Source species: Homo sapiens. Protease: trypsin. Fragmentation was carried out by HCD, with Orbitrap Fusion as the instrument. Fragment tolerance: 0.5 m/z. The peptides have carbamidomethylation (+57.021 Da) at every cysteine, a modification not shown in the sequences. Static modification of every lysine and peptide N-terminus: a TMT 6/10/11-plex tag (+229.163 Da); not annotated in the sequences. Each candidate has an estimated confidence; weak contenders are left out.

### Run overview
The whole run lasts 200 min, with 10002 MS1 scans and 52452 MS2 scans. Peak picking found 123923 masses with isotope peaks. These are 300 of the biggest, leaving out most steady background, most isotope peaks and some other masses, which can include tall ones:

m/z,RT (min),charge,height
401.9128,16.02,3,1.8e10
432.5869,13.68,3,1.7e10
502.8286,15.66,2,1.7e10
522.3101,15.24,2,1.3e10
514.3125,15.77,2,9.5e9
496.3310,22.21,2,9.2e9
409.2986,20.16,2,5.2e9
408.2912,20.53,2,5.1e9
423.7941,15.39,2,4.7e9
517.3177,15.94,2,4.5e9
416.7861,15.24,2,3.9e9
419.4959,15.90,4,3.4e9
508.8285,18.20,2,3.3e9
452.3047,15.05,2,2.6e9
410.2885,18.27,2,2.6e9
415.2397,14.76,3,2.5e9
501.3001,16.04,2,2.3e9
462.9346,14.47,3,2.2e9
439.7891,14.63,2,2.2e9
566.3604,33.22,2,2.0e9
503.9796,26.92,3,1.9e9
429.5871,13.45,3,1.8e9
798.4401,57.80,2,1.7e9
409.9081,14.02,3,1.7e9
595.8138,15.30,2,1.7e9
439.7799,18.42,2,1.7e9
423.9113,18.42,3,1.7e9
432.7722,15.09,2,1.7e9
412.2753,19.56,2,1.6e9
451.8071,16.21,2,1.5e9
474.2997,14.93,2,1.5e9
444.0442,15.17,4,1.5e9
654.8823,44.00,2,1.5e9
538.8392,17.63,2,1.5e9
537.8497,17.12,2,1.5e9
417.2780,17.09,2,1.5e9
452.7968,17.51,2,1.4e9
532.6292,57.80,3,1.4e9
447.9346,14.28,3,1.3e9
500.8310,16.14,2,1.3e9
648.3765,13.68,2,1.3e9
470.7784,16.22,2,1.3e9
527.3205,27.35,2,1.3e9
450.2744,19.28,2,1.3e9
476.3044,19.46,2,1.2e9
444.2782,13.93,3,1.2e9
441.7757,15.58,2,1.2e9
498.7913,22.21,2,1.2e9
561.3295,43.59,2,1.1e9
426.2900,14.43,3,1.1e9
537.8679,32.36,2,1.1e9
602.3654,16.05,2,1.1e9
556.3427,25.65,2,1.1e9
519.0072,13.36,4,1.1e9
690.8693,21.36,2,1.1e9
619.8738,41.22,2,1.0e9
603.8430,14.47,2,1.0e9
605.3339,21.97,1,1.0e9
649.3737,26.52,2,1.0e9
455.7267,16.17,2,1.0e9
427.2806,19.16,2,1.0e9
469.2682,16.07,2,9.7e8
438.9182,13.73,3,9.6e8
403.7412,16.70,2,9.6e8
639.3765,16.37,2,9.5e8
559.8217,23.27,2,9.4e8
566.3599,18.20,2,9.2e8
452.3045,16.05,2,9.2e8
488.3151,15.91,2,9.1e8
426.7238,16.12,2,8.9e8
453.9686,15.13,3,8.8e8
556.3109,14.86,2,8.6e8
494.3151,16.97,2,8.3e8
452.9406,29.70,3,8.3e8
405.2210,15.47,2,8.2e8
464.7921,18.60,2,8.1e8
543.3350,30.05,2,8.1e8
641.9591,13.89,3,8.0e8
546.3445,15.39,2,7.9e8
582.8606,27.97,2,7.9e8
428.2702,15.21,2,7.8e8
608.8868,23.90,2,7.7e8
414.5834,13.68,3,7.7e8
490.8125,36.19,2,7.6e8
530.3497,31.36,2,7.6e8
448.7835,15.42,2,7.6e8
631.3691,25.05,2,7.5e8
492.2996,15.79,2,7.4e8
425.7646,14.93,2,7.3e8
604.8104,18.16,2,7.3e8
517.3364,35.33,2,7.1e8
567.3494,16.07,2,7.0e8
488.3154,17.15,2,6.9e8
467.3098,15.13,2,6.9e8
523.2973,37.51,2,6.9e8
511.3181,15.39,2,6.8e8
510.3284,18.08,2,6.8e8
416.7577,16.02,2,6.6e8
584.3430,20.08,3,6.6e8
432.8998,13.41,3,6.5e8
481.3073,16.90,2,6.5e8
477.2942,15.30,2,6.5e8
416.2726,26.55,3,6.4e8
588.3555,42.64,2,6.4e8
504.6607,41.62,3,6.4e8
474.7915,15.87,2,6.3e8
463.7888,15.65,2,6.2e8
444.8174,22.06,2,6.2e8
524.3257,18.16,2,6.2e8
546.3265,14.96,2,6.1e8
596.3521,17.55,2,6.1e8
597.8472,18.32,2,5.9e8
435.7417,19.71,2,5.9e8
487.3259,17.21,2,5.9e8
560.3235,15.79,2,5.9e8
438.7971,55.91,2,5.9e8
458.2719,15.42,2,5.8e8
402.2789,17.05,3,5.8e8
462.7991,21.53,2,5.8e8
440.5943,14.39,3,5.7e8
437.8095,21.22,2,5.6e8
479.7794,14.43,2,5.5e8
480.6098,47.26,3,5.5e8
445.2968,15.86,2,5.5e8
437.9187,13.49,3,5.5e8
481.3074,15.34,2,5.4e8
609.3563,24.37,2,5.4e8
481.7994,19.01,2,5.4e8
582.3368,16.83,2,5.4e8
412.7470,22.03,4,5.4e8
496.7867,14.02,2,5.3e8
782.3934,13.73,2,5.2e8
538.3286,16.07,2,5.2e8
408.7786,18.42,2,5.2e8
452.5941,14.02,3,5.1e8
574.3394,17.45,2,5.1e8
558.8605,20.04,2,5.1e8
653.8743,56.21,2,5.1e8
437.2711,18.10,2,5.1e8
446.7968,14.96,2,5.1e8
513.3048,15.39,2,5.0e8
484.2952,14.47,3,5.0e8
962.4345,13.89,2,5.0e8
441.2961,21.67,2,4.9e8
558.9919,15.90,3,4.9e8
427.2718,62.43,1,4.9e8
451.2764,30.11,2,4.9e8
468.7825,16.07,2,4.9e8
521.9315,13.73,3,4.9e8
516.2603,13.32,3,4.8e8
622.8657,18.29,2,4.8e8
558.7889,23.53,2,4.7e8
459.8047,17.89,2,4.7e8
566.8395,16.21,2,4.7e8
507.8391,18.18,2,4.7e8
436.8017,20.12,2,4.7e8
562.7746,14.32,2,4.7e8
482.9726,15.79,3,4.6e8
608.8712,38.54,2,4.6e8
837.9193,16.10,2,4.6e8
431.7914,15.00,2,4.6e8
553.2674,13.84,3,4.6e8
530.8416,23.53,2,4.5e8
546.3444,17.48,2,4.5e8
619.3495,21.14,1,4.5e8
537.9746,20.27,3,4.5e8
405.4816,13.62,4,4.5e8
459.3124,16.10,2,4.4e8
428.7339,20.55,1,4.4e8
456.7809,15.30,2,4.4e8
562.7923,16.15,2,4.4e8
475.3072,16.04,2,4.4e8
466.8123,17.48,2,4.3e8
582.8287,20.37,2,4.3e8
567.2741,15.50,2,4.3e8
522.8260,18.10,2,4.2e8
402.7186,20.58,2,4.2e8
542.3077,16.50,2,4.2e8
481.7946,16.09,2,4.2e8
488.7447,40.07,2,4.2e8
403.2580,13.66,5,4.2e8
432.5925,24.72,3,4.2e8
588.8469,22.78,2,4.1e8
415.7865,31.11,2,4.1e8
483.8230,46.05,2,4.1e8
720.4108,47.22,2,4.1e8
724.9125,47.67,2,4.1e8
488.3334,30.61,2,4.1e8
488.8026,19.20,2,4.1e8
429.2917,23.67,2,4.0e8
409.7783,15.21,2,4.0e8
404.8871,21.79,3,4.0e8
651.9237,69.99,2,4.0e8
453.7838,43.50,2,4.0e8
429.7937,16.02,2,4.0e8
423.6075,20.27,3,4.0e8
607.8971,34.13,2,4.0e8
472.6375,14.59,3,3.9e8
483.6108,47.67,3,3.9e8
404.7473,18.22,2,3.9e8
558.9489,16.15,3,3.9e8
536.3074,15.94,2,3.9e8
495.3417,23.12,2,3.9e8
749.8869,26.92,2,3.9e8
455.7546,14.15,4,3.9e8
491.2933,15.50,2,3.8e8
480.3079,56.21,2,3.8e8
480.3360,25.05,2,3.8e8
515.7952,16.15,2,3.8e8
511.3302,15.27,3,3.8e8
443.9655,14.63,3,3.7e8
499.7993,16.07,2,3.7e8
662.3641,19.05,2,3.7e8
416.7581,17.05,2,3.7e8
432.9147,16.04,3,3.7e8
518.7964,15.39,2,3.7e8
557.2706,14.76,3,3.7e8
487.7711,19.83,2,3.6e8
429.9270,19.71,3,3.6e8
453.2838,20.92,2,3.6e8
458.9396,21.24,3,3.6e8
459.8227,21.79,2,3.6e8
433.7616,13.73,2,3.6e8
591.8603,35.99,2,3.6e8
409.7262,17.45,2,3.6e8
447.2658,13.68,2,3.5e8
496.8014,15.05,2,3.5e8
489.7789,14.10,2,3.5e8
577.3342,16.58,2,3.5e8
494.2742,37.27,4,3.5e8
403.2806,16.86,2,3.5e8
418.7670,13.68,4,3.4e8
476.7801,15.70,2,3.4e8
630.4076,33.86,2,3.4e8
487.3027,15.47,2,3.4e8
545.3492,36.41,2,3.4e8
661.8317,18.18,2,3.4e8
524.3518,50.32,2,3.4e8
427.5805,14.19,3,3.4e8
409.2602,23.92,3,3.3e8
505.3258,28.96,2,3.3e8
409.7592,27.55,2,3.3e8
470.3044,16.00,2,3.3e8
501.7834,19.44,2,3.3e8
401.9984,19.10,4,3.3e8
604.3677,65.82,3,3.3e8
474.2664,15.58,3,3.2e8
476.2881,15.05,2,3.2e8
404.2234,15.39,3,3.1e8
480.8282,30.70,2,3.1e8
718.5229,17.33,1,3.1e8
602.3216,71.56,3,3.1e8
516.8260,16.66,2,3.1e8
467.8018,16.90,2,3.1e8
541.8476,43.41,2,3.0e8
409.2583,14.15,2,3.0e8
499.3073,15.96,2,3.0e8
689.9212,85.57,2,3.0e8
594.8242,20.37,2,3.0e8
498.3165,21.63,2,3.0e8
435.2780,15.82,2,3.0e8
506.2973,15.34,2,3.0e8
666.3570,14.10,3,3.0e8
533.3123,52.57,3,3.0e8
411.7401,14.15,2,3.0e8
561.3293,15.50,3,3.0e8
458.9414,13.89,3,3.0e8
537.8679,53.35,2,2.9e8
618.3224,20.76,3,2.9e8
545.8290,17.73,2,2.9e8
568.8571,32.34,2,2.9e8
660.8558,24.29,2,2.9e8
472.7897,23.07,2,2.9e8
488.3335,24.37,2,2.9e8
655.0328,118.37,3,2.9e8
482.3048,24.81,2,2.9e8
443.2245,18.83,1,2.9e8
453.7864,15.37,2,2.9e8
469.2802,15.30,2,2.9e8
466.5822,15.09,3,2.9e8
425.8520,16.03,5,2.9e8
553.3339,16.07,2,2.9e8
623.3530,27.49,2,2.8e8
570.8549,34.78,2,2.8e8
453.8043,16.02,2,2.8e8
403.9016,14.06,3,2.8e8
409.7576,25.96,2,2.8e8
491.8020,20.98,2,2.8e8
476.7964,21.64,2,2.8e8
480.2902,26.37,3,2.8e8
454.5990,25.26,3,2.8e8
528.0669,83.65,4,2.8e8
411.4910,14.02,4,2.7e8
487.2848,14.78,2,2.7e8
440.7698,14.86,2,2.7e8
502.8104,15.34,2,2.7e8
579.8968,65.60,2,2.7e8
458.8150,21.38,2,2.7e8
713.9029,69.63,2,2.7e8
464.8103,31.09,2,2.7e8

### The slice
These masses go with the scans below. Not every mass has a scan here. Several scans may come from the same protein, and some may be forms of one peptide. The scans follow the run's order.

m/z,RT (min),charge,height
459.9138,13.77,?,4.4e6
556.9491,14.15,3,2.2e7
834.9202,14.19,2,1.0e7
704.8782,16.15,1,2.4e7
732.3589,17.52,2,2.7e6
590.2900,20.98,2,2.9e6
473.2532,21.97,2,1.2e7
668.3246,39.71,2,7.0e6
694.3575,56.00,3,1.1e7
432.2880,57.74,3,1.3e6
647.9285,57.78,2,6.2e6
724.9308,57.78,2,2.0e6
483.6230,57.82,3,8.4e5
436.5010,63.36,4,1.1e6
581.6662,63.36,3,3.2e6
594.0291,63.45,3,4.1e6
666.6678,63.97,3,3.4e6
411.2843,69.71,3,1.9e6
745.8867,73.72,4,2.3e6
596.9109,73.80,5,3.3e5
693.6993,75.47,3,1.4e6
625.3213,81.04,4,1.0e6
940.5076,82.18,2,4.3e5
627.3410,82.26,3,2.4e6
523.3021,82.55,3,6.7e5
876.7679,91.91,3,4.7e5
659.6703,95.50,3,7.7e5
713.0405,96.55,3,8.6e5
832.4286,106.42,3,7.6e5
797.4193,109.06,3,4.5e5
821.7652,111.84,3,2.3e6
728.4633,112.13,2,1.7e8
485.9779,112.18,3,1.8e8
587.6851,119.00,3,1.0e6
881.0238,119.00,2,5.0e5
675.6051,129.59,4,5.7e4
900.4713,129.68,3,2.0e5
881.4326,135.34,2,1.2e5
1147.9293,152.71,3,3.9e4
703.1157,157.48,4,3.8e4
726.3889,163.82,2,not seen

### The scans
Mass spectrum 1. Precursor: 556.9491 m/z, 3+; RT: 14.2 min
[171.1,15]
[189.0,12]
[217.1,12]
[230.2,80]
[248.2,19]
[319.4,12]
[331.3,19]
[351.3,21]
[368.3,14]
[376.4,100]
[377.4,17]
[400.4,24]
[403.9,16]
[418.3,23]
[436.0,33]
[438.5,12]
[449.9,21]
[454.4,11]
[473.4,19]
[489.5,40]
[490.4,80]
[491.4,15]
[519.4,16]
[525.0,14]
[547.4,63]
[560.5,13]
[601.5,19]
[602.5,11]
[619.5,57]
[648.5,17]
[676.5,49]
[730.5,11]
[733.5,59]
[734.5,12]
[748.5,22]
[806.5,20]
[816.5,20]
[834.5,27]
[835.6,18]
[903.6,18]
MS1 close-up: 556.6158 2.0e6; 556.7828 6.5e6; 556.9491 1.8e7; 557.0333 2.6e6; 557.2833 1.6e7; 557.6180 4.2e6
Assignments: 376.4 -> y1; 189.0 -> y1++; 490.4 -> y2; 619.5 -> y3; 748.5 -> y4; 331.3 -> b1; 547.4 -> b3; 676.5 -> b4; 733.5 -> b5; 834.5 -> b6; 473.4 -> y2-NH3; 601.5 -> y3-H2O; 730.5 -> y4-H2O; 400.4 -> b2-H2O; 816.5 -> b6-H2O; 903.6 -> b7-H2O; 519.4 -> a3; 648.5 -> a4; 418.3 -> b2 or y5++; 377.4 -> y1 iso1; 491.4 -> y2 iso1; 734.5 -> b5 iso1
Suggested sequence: TSEEGTSEENK
Est. probability: 99%

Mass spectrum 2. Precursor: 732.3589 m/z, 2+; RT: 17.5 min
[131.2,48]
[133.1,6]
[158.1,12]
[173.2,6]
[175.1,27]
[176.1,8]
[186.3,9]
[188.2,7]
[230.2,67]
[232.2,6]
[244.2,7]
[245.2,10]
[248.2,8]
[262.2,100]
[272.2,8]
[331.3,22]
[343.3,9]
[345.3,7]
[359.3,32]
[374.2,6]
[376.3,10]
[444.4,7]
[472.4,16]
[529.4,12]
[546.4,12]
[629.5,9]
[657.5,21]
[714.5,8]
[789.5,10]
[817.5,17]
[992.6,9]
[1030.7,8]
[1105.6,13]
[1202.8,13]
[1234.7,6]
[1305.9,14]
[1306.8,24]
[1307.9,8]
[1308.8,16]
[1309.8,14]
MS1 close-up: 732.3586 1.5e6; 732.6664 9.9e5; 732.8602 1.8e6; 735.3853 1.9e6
Assignments: 175.1 -> y1; 262.2 -> y2; 992.6 -> y9; 1105.6 -> y10; 359.3 -> b1; 472.4 -> b2; 529.4 -> b3; 657.5 -> b4; 817.5 -> b5; 1030.7 -> b7; 1202.8 -> b9; 158.1 -> y1-NH3; 244.2 -> y2-H2O; 245.2 -> y2-NH3; 331.3 -> a1; 444.4 -> a2; 629.5 -> a4; 789.5 -> a5 or y7-H2O
Suggested sequence: ELGQCVNGDSR
Est. probability: 99%

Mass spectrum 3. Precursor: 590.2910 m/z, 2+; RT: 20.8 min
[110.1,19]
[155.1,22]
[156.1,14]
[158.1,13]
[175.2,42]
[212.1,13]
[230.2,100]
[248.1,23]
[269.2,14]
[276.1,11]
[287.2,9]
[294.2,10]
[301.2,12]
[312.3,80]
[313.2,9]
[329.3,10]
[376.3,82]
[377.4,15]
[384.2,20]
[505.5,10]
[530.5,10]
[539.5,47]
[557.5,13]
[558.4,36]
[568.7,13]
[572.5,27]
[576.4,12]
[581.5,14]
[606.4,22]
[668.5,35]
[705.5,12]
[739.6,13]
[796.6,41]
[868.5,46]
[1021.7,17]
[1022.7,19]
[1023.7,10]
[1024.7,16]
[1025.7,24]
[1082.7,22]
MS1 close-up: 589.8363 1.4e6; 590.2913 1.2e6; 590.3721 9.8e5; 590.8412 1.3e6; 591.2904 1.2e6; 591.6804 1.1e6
Assignments: 175.2 -> y1; 312.3 -> y2; 377.4 -> b1; 606.4 -> b3; 868.5 -> b5; 294.2 -> y2-H2O; 581.5 -> p-H2O++; 110.1 -> imm(H)
Suggested sequence: FNDFDHR
Est. probability: 95%

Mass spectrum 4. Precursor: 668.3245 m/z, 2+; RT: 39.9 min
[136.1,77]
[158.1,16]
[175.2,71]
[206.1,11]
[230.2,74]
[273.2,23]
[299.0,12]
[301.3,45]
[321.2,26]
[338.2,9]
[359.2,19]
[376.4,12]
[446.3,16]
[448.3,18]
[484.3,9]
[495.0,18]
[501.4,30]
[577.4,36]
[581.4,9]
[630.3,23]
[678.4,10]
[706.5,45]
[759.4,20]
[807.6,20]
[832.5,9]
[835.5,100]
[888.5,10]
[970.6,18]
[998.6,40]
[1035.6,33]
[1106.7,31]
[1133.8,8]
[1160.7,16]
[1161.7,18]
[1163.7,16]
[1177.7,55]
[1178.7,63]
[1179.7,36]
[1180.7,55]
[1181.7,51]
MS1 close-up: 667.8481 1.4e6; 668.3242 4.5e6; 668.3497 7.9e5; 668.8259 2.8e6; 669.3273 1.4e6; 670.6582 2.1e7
Assignments: 175.2 -> y1; 338.2 -> y2; 501.4 -> y3; 630.3 -> y4; 759.4 -> y5; 888.5 -> y6; 1035.6 -> y7; 301.3 -> b1; 448.3 -> b2; 577.4 -> b3; 706.5 -> b4; 835.5 -> b5; 998.6 -> b6; 1161.7 -> b7; 321.2 -> y2-NH3; 484.3 -> y3-NH3; 273.2 -> a1; 678.4 -> a4; 136.1 -> imm(Y)
Suggested sequence: AFEEEYYR
Est. probability: 99%

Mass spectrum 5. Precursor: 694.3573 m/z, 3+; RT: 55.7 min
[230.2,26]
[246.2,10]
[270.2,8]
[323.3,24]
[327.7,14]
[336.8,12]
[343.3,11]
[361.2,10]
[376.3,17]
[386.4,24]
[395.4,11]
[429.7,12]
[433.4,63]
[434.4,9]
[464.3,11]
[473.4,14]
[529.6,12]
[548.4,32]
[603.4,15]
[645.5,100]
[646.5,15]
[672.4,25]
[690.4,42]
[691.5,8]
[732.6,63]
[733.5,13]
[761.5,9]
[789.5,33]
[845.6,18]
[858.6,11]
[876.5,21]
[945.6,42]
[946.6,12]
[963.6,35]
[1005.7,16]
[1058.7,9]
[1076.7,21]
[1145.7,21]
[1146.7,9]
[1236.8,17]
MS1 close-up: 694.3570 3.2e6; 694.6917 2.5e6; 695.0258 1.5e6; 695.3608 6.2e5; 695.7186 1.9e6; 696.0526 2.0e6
Assignments: 376.3 -> y1; 433.4 -> y2; 548.4 -> y3; 645.5 -> y4; 323.3 -> y4++; 732.6 -> y5; 845.6 -> y6; 1005.7 -> y7; 690.4 -> b5; 789.5 -> b6; 395.4 -> b6++; 876.5 -> b7; 963.6 -> b8; 1076.7 -> b9; 1236.8 -> b10; 672.4 -> b5-H2O; 858.6 -> b7-H2O; 945.6 -> b8-H2O; 473.4 -> b8-H2O++; 1058.7 -> b9-H2O; 761.5 -> a6; 603.4 -> b4 or y9++; 434.4 -> y2 iso1; 646.5 -> y4 iso1; 691.5 -> b5 iso1; 733.5 -> y5 iso1; 946.6 -> b8-H2O iso1
Suggested sequence: GDNSSVSSLCISPDGK
Est. probability: 99%

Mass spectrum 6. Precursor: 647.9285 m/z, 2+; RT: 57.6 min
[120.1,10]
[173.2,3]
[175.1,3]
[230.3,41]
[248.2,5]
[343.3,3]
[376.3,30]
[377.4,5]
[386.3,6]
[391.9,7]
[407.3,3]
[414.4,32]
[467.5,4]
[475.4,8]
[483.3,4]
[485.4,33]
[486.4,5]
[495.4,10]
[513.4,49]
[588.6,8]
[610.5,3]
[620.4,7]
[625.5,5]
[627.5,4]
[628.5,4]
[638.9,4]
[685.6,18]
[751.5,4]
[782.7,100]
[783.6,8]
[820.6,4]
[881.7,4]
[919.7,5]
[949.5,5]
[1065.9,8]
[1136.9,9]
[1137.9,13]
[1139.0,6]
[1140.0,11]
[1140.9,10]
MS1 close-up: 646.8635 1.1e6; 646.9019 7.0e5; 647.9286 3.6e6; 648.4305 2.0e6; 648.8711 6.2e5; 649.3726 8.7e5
Assignments: 376.3 -> y1; 475.4 -> y2; 588.6 -> y3; 685.6 -> y4; 343.3 -> y4++; 782.7 -> y5; 391.9 -> y5++; 881.7 -> y6; 414.4 -> b2; 513.4 -> b3; 610.5 -> b4; 820.6 -> b6; 919.7 -> b7; 495.4 -> b3-H2O; 386.3 -> a2; 485.4 -> a3; 638.9 -> p-H2O++; 377.4 -> y1 iso1; 783.6 -> y5 iso1
Suggested sequence: PSVPPLVK
Est. probability: 99%

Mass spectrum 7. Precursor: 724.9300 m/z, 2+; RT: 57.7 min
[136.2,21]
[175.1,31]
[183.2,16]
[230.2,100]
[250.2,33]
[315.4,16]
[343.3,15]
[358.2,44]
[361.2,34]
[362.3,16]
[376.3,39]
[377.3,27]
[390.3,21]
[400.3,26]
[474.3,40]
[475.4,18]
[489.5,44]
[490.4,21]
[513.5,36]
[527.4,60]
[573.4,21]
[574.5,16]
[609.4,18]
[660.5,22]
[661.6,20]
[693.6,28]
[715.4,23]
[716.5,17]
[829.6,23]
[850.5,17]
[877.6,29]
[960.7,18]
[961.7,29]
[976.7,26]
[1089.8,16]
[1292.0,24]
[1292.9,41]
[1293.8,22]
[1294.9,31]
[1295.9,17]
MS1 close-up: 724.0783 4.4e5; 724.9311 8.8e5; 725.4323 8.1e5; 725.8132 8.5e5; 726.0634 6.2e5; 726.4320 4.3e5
Assignments: 376.3 -> y1; 489.5 -> y2; 361.2 -> b1; 474.3 -> b2; 573.4 -> b3; 660.5 -> b4; 960.7 -> b8; 358.2 -> y1-H2O
Suggested sequence: MLVSGAGDIK
Est. probability: 99%

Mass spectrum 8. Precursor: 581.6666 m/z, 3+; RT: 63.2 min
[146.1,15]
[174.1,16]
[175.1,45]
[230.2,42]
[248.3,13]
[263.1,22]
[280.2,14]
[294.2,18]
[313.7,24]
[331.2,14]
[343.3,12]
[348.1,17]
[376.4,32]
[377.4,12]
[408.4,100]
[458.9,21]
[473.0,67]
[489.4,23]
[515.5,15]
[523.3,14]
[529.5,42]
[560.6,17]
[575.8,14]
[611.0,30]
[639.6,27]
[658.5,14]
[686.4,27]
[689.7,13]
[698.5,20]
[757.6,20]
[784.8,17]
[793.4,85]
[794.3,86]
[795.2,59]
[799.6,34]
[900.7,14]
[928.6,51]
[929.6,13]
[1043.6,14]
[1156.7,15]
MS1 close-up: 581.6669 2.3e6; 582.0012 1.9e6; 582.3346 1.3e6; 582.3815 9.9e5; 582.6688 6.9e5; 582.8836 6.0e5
Assignments: 175.1 -> y1; 523.3 -> y4; 686.4 -> y5; 799.6 -> y6; 928.6 -> y7; 1043.6 -> y8; 1156.7 -> y9; 294.2 -> b1++; 408.4 -> b3++; 473.0 -> b4++; 529.5 -> b5++; 611.0 -> b6++; 639.6 -> b7++; 575.8 -> p-H2O+++; 929.6 -> y7 iso1
Suggested sequence: KLDELYGTW[Trp->Kynurenin]R
Est. probability: 90%

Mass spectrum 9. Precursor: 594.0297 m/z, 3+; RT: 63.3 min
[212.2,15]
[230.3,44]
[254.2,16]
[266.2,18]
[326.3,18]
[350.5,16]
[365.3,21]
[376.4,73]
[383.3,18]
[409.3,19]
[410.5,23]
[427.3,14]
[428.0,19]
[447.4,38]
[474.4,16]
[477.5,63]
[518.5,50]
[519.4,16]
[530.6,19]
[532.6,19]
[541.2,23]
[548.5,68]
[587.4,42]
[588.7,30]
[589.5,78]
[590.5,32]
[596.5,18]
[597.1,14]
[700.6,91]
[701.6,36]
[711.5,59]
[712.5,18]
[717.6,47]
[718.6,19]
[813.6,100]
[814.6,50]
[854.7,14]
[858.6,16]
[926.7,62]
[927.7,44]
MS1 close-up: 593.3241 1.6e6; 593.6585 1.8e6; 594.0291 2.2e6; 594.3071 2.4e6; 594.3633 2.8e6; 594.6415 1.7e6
Assignments: 376.4 -> y1; 447.4 -> y2; 518.5 -> y3; 589.5 -> y4; 717.6 -> y5; 854.7 -> y6; 428.0 -> y6++; 541.2 -> y8++; 474.4 -> b2; 587.4 -> b3; 700.6 -> b4; 813.6 -> b5; 926.7 -> b6; 532.6 -> b7++; 596.5 -> b8++; 519.4 -> y3 iso1; 590.5 -> y4 iso1; 701.6 -> b4 iso1; 814.6 -> b5 iso1; 927.7 -> b6 iso1
Suggested sequence: DEILLLHQAAAK
Est. probability: 99%

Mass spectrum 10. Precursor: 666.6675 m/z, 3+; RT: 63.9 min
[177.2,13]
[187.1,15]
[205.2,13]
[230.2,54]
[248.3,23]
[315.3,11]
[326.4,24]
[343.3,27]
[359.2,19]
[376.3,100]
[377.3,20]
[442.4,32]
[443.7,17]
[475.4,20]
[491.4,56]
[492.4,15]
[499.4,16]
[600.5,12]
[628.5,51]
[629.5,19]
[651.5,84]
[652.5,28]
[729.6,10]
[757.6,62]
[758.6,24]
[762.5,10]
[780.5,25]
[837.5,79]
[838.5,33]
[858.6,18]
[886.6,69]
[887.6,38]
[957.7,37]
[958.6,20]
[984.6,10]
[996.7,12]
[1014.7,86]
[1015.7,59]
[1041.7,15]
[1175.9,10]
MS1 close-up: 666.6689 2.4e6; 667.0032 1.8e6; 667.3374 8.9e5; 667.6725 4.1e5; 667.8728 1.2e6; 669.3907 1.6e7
Assignments: 376.3 -> y1; 491.4 -> y2; 651.5 -> y3; 326.4 -> y3++; 780.5 -> y4; 837.5 -> y5; 984.6 -> y6; 1041.7 -> y7; 343.3 -> b1; 442.4 -> b2; 499.4 -> b3; 628.5 -> b4; 757.6 -> b5; 886.6 -> b6; 957.7 -> b7; 1014.7 -> b8; 762.5 -> y4-H2O; 996.7 -> b8-H2O; 600.5 -> a4; 729.6 -> a5; 858.6 -> a6; 377.3 -> y1 iso1; 492.4 -> y2 iso1; 629.5 -> b4 iso1; 652.5 -> y3 iso1; 758.6 -> b5 iso1; 838.5 -> y5 iso1; 887.6 -> b6 iso1; 958.6 -> b7 iso1; 1015.7 -> b8 iso1
Suggested sequence: LVGEEEAGFGECDK
Est. probability: 99%

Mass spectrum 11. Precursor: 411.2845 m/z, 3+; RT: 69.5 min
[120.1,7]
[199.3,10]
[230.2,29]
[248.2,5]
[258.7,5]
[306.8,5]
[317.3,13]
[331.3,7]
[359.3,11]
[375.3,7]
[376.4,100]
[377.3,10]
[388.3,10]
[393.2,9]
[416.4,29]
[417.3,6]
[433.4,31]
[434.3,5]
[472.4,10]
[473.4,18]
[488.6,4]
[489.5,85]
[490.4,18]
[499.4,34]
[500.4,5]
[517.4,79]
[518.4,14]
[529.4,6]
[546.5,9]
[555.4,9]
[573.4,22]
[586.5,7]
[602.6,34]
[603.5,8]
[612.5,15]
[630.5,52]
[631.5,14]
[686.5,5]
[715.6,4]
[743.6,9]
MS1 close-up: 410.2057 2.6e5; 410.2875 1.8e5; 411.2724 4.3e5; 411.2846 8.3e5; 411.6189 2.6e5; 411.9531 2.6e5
Assignments: 376.4 -> y1; 489.5 -> y2; 602.6 -> y3; 715.6 -> y4; 317.3 -> b1; 416.4 -> b2; 517.4 -> b3; 630.5 -> b4; 743.6 -> b5; 359.3 -> y1-NH3; 472.4 -> y2-NH3; 499.4 -> b3-H2O; 612.5 -> b4-H2O; 306.8 -> b4-H2O++; 388.3 -> a2; 377.3 -> y1 iso1; 417.3 -> b2 iso1; 490.4 -> y2 iso1; 500.4 -> b3-H2O iso1; 518.4 -> b3 iso1; 603.5 -> y3 iso1; 631.5 -> b4 iso1
Suggested sequence: SVTLLIK
Est. probability: 90%

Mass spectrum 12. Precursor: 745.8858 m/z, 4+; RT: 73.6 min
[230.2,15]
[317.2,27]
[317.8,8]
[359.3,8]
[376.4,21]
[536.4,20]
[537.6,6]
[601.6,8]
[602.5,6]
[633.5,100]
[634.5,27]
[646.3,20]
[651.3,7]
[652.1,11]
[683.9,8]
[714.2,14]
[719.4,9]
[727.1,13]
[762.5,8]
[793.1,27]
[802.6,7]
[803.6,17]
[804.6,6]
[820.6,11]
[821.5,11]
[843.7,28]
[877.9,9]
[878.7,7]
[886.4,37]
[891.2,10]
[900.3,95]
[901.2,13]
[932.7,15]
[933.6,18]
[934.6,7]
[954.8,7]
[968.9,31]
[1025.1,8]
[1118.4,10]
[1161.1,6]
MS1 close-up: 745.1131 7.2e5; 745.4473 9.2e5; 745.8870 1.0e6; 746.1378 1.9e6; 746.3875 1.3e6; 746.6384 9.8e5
Assignments: 376.4 -> y1; 536.4 -> y2; 633.5 -> y3; 803.6 -> y5; 932.7 -> y6; 651.3 -> y15+++; 719.4 -> b4; 820.6 -> b5; 933.6 -> b6; 793.1 -> b12++; 843.7 -> b13++; 900.3 -> b14++; 968.9 -> b15++; 646.3 -> b15+++; 1118.4 -> b18++; 359.3 -> y1-NH3; 802.6 -> b5-H2O; 891.2 -> b14-H2O++; 317.2 -> a1 or y3++; 537.6 -> y2 iso1; 634.5 -> y3 iso1; 804.6 -> y5 iso1; 934.6 -> b6 iso1
Suggested sequence: DMNETLPGERPDTIHLEGLPCK
Est. probability: 99%

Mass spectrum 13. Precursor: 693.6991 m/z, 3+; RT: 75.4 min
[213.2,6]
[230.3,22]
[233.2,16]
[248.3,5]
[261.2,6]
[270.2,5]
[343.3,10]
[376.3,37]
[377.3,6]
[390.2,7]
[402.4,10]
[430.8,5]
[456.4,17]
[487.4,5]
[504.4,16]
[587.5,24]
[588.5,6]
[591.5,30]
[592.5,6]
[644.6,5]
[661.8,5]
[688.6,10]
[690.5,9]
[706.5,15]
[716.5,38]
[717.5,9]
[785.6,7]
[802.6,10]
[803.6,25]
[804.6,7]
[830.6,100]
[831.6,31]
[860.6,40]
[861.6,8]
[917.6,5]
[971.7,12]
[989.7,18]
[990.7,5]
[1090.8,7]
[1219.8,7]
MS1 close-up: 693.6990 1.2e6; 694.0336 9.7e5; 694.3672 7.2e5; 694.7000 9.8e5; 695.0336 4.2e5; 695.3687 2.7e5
Assignments: 376.3 -> y1; 504.4 -> y2; 591.5 -> y3; 706.5 -> y4; 803.6 -> y5; 402.4 -> y5++; 860.6 -> y6; 430.8 -> y6++; 989.7 -> y7; 343.3 -> b1; 456.4 -> b2; 587.5 -> b3; 716.5 -> b4; 830.6 -> b5; 1090.8 -> b7; 1219.8 -> b8; 487.4 -> y2-NH3; 785.6 -> y5-H2O; 971.7 -> y7-H2O; 802.6 -> a5; 688.6 -> a4 or y4-H2O; 377.3 -> y1 iso1; 588.5 -> b3 iso1; 592.5 -> y3 iso1; 717.5 -> b4 iso1; 804.6 -> y5 iso1; 831.6 -> b5 iso1; 861.6 -> y6 iso1; 990.7 -> y7 iso1
Suggested sequence: LLMENPYEGPDSQK
Est. probability: 99%

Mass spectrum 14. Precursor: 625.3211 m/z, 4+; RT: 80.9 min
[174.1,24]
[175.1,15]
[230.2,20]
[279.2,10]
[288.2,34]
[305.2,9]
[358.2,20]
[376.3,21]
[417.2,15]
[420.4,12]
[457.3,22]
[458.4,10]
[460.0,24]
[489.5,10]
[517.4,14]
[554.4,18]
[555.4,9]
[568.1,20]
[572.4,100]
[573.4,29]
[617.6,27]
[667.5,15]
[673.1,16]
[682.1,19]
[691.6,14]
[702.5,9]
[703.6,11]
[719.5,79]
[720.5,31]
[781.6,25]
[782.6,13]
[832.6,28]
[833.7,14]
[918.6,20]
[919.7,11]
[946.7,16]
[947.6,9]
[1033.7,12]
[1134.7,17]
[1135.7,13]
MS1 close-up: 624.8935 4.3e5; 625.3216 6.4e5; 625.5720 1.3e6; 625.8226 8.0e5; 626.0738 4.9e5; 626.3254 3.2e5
Assignments: 288.2 -> y2; 417.2 -> y3; 554.4 -> y4; 667.5 -> y5; 781.6 -> y6; 918.6 -> y7; 460.0 -> y7++; 1033.7 -> y8; 517.4 -> y8++; 1134.7 -> y9; 568.1 -> y9++; 617.6 -> y10++; 682.1 -> y11++; 358.2 -> b1; 457.3 -> b2; 572.4 -> b3; 719.5 -> b4; 832.6 -> b5; 946.7 -> b6; 673.1 -> y11-H2O++; 702.5 -> b4-NH3; 555.4 -> y4 iso1; 573.4 -> b3 iso1; 720.5 -> b4 iso1; 782.6 -> y6 iso1; 833.7 -> b5 iso1; 919.7 -> y7 iso1; 947.6 -> b6 iso1; 1135.7 -> y9 iso1
Suggested sequence: QVDFLNW[Trp->Kynurenin]EVTDHNLHELR
Est. probability: 90%

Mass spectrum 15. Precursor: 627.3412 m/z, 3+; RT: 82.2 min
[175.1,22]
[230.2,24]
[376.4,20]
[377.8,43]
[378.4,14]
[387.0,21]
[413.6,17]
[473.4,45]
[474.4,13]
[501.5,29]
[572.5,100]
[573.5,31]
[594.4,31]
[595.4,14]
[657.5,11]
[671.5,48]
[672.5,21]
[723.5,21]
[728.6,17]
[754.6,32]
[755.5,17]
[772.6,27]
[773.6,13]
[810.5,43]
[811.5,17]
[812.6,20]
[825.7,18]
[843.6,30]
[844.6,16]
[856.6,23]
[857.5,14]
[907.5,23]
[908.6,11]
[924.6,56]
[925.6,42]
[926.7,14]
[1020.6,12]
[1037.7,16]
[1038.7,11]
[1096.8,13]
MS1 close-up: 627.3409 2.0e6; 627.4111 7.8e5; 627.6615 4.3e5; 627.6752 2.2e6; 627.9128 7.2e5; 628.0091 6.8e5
Assignments: 175.1 -> y1; 594.4 -> y5; 723.5 -> y6; 810.5 -> y7; 924.6 -> y8; 1037.7 -> y9; 501.5 -> b3; 572.5 -> b4; 671.5 -> b5; 772.6 -> b6; 843.6 -> b7; 376.4 -> y3-NH3; 907.5 -> y8-NH3; 1020.6 -> y9-NH3; 754.6 -> b6-H2O; 825.7 -> b7-H2O; 473.4 -> a3; 573.5 -> b4 iso1; 595.4 -> y5 iso1; 672.5 -> b5 iso1; 755.5 -> b6-H2O iso1; 773.6 -> b6 iso1; 811.5 -> y7 iso1; 844.6 -> b7 iso1; 908.6 -> y8-NH3 iso1; 925.6 -> y8 iso1; 1038.7 -> y9 iso1
Suggested sequence: LSAAVTALNSESNFAR
Est. probability: 99%

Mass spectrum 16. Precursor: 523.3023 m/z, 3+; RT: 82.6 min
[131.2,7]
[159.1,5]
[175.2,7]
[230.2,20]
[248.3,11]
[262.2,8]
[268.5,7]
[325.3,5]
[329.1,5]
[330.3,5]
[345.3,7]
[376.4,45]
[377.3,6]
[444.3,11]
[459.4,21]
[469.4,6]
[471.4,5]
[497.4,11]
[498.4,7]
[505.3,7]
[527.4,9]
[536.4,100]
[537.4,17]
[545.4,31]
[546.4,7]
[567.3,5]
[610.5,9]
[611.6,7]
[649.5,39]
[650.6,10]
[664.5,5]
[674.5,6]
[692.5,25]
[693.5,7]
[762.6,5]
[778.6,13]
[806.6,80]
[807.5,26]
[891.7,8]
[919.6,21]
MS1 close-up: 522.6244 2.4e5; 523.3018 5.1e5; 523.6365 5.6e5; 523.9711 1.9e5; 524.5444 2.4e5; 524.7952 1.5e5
Assignments: 376.4 -> y1; 536.4 -> y2; 649.5 -> y3; 325.3 -> y3++; 762.6 -> y4; 345.3 -> b1; 444.3 -> b2; 545.4 -> b3; 692.5 -> b4; 806.6 -> b5; 919.6 -> b6; 527.4 -> b3-H2O; 674.5 -> b4-H2O; 778.6 -> a5; 377.3 -> y1 iso1; 537.4 -> y2 iso1; 546.4 -> b3 iso1; 650.6 -> y3 iso1; 693.5 -> b4 iso1; 807.5 -> b5 iso1
Suggested sequence: DVTFNIICK
Est. probability: 99%

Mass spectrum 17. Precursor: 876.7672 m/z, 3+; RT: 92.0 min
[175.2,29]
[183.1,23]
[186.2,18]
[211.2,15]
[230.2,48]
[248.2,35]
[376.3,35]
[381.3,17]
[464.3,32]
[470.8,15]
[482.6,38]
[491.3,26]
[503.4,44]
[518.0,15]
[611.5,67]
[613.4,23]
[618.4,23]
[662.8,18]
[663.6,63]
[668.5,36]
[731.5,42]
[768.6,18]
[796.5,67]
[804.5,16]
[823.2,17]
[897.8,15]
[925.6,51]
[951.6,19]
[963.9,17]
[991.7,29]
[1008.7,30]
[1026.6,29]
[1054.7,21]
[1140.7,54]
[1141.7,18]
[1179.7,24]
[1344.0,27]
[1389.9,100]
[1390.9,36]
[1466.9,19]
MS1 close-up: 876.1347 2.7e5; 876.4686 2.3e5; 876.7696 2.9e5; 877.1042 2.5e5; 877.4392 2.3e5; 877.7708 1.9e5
Assignments: 175.2 -> y1; 503.4 -> y4; 618.4 -> y5; 804.5 -> y7; 951.6 -> y8; 1179.7 -> y10; 1389.9 -> y12; 464.3 -> b2; 611.5 -> b3; 668.5 -> b4; 796.5 -> b5; 925.6 -> b6; 1026.6 -> b7; 1140.7 -> b8; 1008.7 -> b7-H2O; 1054.7 -> b17-H2O++; 768.6 -> a5; 1141.7 -> b8 iso1; 1390.9 -> y12 iso1
Suggested sequence: YAFGQETNVPLNNFS[Formyl]ADQVTR
Est. probability: 85%

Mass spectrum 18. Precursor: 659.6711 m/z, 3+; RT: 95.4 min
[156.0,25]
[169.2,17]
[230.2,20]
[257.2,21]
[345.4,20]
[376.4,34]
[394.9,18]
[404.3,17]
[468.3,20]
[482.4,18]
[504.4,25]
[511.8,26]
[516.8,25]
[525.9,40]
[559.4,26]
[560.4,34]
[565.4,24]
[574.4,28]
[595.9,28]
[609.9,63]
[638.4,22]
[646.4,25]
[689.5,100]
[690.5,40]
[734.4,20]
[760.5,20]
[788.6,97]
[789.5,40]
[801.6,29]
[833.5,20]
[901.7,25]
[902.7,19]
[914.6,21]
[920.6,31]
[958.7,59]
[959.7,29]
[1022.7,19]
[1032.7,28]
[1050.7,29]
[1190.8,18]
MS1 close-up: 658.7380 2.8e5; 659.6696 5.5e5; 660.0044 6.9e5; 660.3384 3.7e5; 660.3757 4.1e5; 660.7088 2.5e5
Assignments: 257.2 -> y2; 404.3 -> y3; 734.4 -> y6; 833.5 -> y7; 920.6 -> y8; 560.4 -> b3; 689.5 -> b4; 345.4 -> b4++; 788.6 -> b5; 394.9 -> b5++; 901.7 -> b6; 958.7 -> b7; 760.5 -> a5; 690.5 -> b4 iso1; 902.7 -> b6 iso1; 959.7 -> b7 iso1
Suggested sequence: LGCEVLGVSVDSQFTH
Est. probability: 99%

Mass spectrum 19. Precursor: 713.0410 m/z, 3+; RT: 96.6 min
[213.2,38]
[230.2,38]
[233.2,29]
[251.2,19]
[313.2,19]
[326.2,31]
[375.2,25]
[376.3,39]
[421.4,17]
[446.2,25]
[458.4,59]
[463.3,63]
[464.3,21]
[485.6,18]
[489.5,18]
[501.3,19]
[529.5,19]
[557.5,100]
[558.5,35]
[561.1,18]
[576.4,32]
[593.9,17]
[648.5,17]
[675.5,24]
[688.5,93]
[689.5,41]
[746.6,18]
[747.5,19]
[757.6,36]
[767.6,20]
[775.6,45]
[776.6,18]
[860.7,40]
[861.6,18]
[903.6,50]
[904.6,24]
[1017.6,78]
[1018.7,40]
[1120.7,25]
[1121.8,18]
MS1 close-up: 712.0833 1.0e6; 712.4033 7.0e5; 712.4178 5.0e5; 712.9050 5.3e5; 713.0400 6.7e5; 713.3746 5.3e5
Assignments: 213.2 -> y2; 326.2 -> y3; 463.3 -> y4; 576.4 -> y5; 675.5 -> y6; 746.6 -> y7; 860.7 -> y8; 1120.7 -> y10; 458.4 -> b2; 557.5 -> b3; 688.5 -> b4; 775.6 -> b5; 903.6 -> b6; 1017.6 -> b7; 529.5 -> a3; 747.5 -> a5; 561.1 -> y10++ or y15+++; 464.3 -> y4 iso1; 558.5 -> b3 iso1; 689.5 -> b4 iso1; 776.6 -> b5 iso1; 861.6 -> y8 iso1; 904.6 -> b6 iso1; 1018.7 -> b7 iso1; 1121.8 -> y10 iso1
Suggested sequence: LDVMSQNPYNAVIHLGH
Est. probability: 99%

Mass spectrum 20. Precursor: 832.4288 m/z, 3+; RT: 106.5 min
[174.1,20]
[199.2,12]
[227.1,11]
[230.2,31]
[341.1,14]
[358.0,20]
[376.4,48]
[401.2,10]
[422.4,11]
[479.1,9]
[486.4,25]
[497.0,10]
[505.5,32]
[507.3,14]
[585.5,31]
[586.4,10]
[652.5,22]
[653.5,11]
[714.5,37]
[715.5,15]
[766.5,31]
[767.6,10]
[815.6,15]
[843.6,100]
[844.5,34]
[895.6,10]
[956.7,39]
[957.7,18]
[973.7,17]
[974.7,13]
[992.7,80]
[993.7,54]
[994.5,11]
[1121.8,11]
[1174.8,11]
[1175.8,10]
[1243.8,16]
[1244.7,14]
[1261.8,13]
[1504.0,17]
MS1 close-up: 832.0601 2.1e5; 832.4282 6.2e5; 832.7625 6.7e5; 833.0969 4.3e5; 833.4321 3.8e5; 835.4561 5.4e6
Assignments: 376.4 -> y1; 505.5 -> y2; 652.5 -> y3; 766.5 -> y4; 895.6 -> y5; 992.7 -> y6; 497.0 -> y6++; 1121.8 -> y7; 486.4 -> b3; 585.5 -> b4; 714.5 -> b5; 358.0 -> b5++; 843.6 -> b6; 422.4 -> b6++; 479.1 -> b7++; 1174.8 -> b8; 1261.8 -> b9; 1504.0 -> b11; 1243.8 -> b9-H2O; 815.6 -> a6; 586.4 -> b4 iso1; 653.5 -> y3 iso1; 715.5 -> b5 iso1; 767.6 -> y4 iso1; 844.5 -> b6 iso1; 993.7 -> y6 iso1; 1175.8 -> b8 iso1; 1244.7 -> b9-H2O iso1
Suggested sequence: GAQVEEIW[Dioxidation]SLEPENFEK
Est. probability: 90%

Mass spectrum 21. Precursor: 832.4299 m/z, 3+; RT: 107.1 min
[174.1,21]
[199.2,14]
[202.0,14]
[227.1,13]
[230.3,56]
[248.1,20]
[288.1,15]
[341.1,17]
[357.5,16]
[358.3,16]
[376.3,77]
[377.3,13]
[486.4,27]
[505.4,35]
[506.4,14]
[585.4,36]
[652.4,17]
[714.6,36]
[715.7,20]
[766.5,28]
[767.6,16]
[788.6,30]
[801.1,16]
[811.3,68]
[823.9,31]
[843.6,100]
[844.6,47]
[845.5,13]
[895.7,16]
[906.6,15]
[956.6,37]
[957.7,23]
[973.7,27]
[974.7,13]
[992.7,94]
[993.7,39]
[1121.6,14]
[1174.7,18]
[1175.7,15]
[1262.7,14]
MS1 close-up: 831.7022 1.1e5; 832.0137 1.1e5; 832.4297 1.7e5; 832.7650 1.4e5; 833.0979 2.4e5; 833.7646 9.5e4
Same precursor as scan 20. The peaks in common include that scan's b8, y1, y2, y3, y4, y5, y6 and y7.
Assignments: 376.3 -> y1; 505.4 -> y2; 652.4 -> y3; 766.5 -> y4; 895.7 -> y5; 992.7 -> y6; 1121.6 -> y7; 358.3 -> b2; 486.4 -> b3; 585.4 -> b4; 714.6 -> b5; 843.6 -> b6; 1174.7 -> b8; 801.1 -> b12++; 377.3 -> y1 iso1; 506.4 -> y2 iso1; 715.7 -> b5 iso1; 767.6 -> y4 iso1; 844.6 -> b6 iso1; 993.7 -> y6 iso1; 1175.7 -> b8 iso1
Suggested sequence: GAQVEEIW[Dioxidation]SLEPENFEK
Est. probability: 90%

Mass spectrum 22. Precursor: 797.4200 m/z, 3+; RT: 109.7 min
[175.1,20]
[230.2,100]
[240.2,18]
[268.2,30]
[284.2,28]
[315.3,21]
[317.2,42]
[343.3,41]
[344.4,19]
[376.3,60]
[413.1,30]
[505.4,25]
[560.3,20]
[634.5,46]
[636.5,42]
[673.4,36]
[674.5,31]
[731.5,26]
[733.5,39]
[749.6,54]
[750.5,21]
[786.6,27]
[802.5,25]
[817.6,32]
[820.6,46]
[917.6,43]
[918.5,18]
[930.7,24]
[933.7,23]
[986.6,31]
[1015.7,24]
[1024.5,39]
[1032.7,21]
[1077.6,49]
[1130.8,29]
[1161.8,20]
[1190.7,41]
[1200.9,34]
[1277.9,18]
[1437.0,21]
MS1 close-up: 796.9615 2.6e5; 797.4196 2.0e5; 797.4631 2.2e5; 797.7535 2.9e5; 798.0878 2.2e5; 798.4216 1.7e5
Assignments: 376.3 -> y1; 505.4 -> y2; 634.5 -> y3; 733.5 -> y4; 820.6 -> y5; 933.7 -> y6; 1200.9 -> y9; 1024.5 -> y17++; 343.3 -> b1; 731.5 -> b5; 802.5 -> b6; 917.6 -> b7; 1077.6 -> b8; 1190.7 -> b9; 1015.7 -> y17-H2O++; 315.3 -> a1; 918.5 -> b7 iso1
Suggested sequence: ITDDGADCLPGLLSVEEK
Est. probability: 99%

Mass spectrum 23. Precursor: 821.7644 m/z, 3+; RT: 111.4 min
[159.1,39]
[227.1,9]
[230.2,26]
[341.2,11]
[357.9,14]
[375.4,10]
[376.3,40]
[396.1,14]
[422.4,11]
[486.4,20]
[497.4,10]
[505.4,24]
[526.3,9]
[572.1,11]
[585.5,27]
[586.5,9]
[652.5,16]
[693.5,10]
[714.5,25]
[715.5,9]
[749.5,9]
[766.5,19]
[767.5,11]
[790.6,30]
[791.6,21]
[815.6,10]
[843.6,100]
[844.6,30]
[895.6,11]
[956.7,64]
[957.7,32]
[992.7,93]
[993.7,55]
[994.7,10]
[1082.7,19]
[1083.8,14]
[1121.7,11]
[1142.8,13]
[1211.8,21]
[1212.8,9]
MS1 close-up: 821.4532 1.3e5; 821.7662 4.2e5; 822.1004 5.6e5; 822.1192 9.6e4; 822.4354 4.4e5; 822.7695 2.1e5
Compared with scan 20, this peptide measures about 31.99 Da lighter. Recurring here: that scan's b6++, y1, y2, y3, y4, y5, y6 and y7. Moved by the same mass: scan 20's b8 to 1142.8.
Assignments: 376.3 -> y1; 505.4 -> y2; 652.5 -> y3; 766.5 -> y4; 895.6 -> y5; 992.7 -> y6; 1121.7 -> y7; 486.4 -> b3; 585.5 -> b4; 714.5 -> b5; 357.9 -> b5++; 843.6 -> b6; 422.4 -> b6++; 956.7 -> b7; 1142.8 -> b8; 572.1 -> b8++; 749.5 -> y4-NH3; 815.6 -> a6; 159.1 -> imm(W); 586.5 -> b4 iso1; 715.5 -> b5 iso1; 767.5 -> y4 iso1; 844.6 -> b6 iso1; 957.7 -> b7 iso1; 993.7 -> y6 iso1
Suggested sequence: GAQVEEIWSLEPENFEK
Est. probability: 99%

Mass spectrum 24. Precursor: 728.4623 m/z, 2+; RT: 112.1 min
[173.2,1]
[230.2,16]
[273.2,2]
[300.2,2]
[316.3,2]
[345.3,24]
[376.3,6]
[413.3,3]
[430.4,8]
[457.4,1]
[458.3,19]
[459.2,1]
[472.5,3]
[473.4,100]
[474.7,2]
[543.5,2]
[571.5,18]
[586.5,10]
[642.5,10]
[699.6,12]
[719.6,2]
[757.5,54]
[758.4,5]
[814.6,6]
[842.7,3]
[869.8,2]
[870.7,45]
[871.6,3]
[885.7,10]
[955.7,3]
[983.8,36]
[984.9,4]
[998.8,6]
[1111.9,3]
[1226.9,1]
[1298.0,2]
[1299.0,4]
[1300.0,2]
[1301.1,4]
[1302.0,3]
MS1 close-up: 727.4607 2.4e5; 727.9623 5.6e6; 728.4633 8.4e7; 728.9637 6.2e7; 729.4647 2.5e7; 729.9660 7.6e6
Assignments: 376.3 -> y1; 473.4 -> y2; 586.5 -> y3; 699.6 -> y4; 814.6 -> y5; 885.7 -> y6; 998.8 -> y7; 1111.9 -> y8; 345.3 -> b1; 458.3 -> b2; 571.5 -> b3; 642.5 -> b4; 757.5 -> b5; 870.7 -> b6; 983.8 -> b7; 430.4 -> a2; 543.5 -> a3; 842.7 -> a6; 955.7 -> a7; 719.6 -> p-H2O++; 459.2 -> b2 iso1; 758.4 -> b5 iso1; 871.6 -> b6 iso1; 984.9 -> b7 iso1
Suggested sequence: DILADLIPK
Est. probability: 99%

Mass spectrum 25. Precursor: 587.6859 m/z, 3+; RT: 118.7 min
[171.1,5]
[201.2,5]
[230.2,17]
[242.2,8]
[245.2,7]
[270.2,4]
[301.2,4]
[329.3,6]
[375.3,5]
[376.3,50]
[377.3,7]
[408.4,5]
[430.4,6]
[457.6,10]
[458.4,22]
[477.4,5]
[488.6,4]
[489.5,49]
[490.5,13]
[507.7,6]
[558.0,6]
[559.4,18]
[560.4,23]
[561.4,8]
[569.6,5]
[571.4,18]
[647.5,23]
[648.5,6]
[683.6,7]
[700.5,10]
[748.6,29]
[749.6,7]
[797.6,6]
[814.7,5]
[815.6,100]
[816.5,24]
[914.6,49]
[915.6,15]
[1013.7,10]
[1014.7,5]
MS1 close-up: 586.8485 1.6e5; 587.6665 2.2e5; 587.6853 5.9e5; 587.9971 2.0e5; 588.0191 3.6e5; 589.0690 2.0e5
Assignments: 376.3 -> y1; 489.5 -> y2; 560.4 -> y3; 647.5 -> y4; 748.6 -> y5; 458.4 -> b2; 571.4 -> b3; 700.5 -> b4; 815.6 -> b5; 914.6 -> b6; 457.6 -> b6++; 1013.7 -> b7; 558.0 -> b8++; 797.6 -> b5-H2O; 430.4 -> a2; 377.3 -> y1 iso1; 490.5 -> y2 iso1; 561.4 -> y3 iso1; 648.5 -> y4 iso1; 749.6 -> y5 iso1; 816.5 -> b5 iso1; 915.6 -> b6 iso1; 1014.7 -> b7 iso1
Suggested sequence: DILEDVVTSAIK
Est. probability: 99%

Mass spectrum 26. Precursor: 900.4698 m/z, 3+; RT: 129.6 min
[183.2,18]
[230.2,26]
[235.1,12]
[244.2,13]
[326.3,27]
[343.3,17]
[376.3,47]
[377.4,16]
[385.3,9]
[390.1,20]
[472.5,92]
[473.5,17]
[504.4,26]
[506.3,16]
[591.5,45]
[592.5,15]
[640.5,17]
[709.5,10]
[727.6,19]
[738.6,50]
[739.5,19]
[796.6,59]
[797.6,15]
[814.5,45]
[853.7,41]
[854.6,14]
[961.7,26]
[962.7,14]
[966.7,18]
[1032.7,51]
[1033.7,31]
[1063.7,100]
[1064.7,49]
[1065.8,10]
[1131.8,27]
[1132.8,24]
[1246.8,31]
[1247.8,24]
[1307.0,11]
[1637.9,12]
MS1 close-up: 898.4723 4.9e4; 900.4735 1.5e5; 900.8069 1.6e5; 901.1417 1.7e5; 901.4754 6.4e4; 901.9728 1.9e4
Assignments: 376.3 -> y1; 504.4 -> y2; 591.5 -> y3; 738.6 -> y4; 853.7 -> y5; 966.7 -> y6; 1063.7 -> y7; 1307.0 -> y9; 343.3 -> b1; 472.5 -> b2; 640.5 -> b4; 727.6 -> b5; 814.5 -> b6; 961.7 -> b7; 1032.7 -> b8; 1131.8 -> b9; 1246.8 -> b10; 709.5 -> b5-H2O; 796.6 -> b6-H2O; 377.4 -> y1 iso1; 473.5 -> b2 iso1; 592.5 -> y3 iso1; 739.5 -> y4 iso1; 797.6 -> b6-H2O iso1; 854.6 -> y5 iso1; 962.7 -> b7 iso1; 1033.7 -> b8 iso1; 1064.7 -> y7 iso1; 1132.8 -> b9 iso1; 1247.8 -> b10 iso1
Suggested sequence: LEPASSFAVDFNEPLDFSQK
Est. probability: 99%

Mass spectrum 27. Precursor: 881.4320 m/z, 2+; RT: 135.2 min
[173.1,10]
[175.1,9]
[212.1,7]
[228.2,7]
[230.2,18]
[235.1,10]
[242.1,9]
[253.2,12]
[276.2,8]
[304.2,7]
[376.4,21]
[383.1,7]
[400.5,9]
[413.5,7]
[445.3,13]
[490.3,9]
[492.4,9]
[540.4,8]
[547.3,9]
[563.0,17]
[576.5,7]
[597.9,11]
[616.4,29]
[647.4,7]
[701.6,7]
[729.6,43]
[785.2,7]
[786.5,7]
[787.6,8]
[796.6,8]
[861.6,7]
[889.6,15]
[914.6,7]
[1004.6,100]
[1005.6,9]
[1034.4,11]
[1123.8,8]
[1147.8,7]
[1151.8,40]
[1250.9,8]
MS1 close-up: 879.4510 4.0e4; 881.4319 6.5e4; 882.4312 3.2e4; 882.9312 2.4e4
Assignments: 253.2 -> y2; 616.4 -> b4; 729.6 -> b5; 889.6 -> b6; 1004.6 -> b7; 1151.8 -> b8; 1250.9 -> b9; 235.1 -> y2-H2O; 701.6 -> a5; 861.6 -> a6; 1123.8 -> a8; 1005.6 -> b7 iso1
Suggested sequence: GSLELCDFVTASSF
Est. probability: 99%

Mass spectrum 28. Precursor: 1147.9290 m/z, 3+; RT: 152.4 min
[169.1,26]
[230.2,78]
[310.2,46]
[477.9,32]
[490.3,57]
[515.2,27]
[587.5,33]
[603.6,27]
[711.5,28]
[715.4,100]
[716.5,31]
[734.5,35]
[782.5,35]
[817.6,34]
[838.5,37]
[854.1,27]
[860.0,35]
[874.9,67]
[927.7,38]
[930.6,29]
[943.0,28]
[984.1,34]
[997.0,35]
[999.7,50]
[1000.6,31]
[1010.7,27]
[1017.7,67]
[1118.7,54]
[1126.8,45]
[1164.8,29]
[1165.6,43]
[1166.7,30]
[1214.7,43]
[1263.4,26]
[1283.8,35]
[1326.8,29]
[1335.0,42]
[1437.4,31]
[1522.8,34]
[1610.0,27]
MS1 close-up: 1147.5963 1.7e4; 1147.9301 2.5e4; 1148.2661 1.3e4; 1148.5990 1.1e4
Assignments: 490.3 -> y2; 603.6 -> y3; 734.5 -> y4; 1010.7 -> y6; 1326.8 -> y9; 587.5 -> b3; 715.4 -> b4; 930.6 -> b6; 1017.7 -> b7; 1164.8 -> b8; 999.7 -> b7-H2O; 716.5 -> b4 iso1; 1000.6 -> b7-H2O iso1
Suggested sequence: EDLQTNSFPVLLTQGLESNDFEMLNK at M+1
Est. probability: 90%

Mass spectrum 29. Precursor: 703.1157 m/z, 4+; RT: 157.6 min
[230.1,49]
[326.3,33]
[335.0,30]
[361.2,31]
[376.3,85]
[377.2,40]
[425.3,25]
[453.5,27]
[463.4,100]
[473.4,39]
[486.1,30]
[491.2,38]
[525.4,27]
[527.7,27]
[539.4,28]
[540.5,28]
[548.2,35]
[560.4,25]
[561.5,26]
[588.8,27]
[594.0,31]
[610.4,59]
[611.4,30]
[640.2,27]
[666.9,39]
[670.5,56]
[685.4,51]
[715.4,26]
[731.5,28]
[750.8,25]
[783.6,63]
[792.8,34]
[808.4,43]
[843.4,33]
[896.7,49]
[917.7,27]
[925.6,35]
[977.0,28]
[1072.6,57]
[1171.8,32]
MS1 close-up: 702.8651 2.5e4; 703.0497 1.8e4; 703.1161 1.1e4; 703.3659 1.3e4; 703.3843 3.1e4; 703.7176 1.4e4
Assignments: 376.3 -> y1; 463.4 -> y2; 610.4 -> y3; 925.6 -> y6; 843.4 -> b5; 1072.6 -> b7; 917.7 -> y15-H2O++; 611.4 -> y3 iso1
Suggested sequence: SYYEANDVTSAINIIDEAFSK at M+1
Est. probability: 90%

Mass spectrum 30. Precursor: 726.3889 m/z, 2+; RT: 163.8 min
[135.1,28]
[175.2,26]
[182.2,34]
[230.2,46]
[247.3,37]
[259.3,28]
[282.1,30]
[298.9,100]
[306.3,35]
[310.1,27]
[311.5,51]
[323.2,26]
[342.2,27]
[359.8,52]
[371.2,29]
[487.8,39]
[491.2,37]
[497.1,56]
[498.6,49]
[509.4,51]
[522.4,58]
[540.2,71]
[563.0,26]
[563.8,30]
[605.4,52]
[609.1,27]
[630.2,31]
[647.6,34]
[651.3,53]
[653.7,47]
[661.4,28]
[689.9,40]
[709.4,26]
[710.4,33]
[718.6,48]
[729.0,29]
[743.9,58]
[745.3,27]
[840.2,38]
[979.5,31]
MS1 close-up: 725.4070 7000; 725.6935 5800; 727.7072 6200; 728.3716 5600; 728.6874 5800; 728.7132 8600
Assignments: nothing assigned
Suggested sequence: unknown

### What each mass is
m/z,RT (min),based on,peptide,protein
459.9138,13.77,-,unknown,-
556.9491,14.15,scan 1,TSEEGTSEENK,GTF3C3
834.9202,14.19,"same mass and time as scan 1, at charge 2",TSEEGTSEENK,GTF3C3
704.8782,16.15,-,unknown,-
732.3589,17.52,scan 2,ELGQCVNGDSR,PLEKHA7
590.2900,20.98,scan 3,FNDFDHR,SLTM
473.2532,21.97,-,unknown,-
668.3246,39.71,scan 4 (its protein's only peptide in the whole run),AFEEEYYR,STEAP2 (rests on one peptide)
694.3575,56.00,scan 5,GDNSSVSSLCISPDGK,WDR43
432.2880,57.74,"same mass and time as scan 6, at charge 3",PSVPPLVK,NDC1
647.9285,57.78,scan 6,PSVPPLVK,NDC1
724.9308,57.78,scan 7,MLVSGAGDIK,CCT6A (or a close relative)
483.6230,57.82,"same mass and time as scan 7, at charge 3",MLVSGAGDIK,CCT6A (or a close relative)
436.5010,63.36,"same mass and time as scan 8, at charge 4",KLDELYGTW[Trp->Kynurenin]R,RPL4
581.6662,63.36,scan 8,KLDELYGTW[Trp->Kynurenin]R,RPL4
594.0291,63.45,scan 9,DEILLLHQAAAK,SLMAP
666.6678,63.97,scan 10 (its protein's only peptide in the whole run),LVGEEEAGFGECDK,ENDOD1 (rests on one peptide)
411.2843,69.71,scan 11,SVTLLIK,CCT6A
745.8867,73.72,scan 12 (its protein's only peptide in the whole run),DMNETLPGERPDTIHLEGLPCK,AKAP17A (rests on one peptide)
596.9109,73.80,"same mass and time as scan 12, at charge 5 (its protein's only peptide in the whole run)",DMNETLPGERPDTIHLEGLPCK,AKAP17A (rests on one peptide)
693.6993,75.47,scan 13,LLMENPYEGPDSQK,DSCC1
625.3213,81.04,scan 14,QVDFLNW[Trp->Kynurenin]EVTDHNLHELR,IMP3
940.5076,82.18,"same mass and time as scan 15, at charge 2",LSAAVTALNSESNFAR,CS
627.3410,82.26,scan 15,LSAAVTALNSESNFAR,CS
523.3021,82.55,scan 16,DVTFNIICK,EPHA3
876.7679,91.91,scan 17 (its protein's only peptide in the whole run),YAFGQETNVPLNNFS[Formyl]ADQVTR,NDUFA2 (rests on one peptide)
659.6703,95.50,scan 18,LGCEVLGVSVDSQFTH,PRDX2
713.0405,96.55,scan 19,LDVMSQNPYNAVIHLGH,WDR46
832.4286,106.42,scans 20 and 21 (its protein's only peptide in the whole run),GAQVEEIW[Dioxidation]SLEPENFEK,UCHL5 (rests on one peptide)
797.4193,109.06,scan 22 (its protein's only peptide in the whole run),ITDDGADCLPGLLSVEEK,TRMT13 (rests on one peptide)
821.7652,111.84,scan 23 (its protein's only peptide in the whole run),GAQVEEIWSLEPENFEK,UCHL5 (rests on one peptide)
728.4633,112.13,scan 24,DILADLIPK,CS
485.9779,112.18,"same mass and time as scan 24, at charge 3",DILADLIPK,CS
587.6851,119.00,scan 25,DILEDVVTSAIK,ARFGEF2
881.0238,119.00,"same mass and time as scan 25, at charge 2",DILEDVVTSAIK,ARFGEF2
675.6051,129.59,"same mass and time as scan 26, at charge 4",LEPASSFAVDFNEPLDFSQK,RREB1
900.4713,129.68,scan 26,LEPASSFAVDFNEPLDFSQK,RREB1
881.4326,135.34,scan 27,GSLELCDFVTASSF,IMP3
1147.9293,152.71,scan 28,EDLQTNSFPVLLTQGLESNDFEMLNK at M+1,WDR43
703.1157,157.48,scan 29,SYYEANDVTSAINIIDEAFSK at M+1,GTF3C3
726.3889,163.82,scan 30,unknown,-

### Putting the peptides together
- Scans 1 and 29: 2 peptides of General transcription factor 3C polypeptide 3 (GTF3C3, Q9Y5Q9). These scans cover residues 299-319 and 361-371 of its 886 residues.
- Scans 5 and 28: 2 peptides of WD repeat-containing protein 43 (WDR43, Q15061). These scans cover residues 166-181 and 455-480 of its 677 residues.
- Scans 7 and 11: 2 peptides of T-complex protein 1 subunit zeta (CCT6A, P40227). These scans cover residues 46-55 and 371-377 of its 531 residues. 1 of the peptides could also come from a close relative.
- Scans 14 and 27: 2 peptides of U3 small nucleolar ribonucleoprotein protein IMP3 (IMP3, Q9NV31). These scans cover residues 15-32 and 93-106 of its 184 residues.
- Scans 15 and 24: 2 peptides of Citrate synthase, mitochondrial (CS, O75390). These scans cover residues 35-43 and 168-183 of its 466 residues.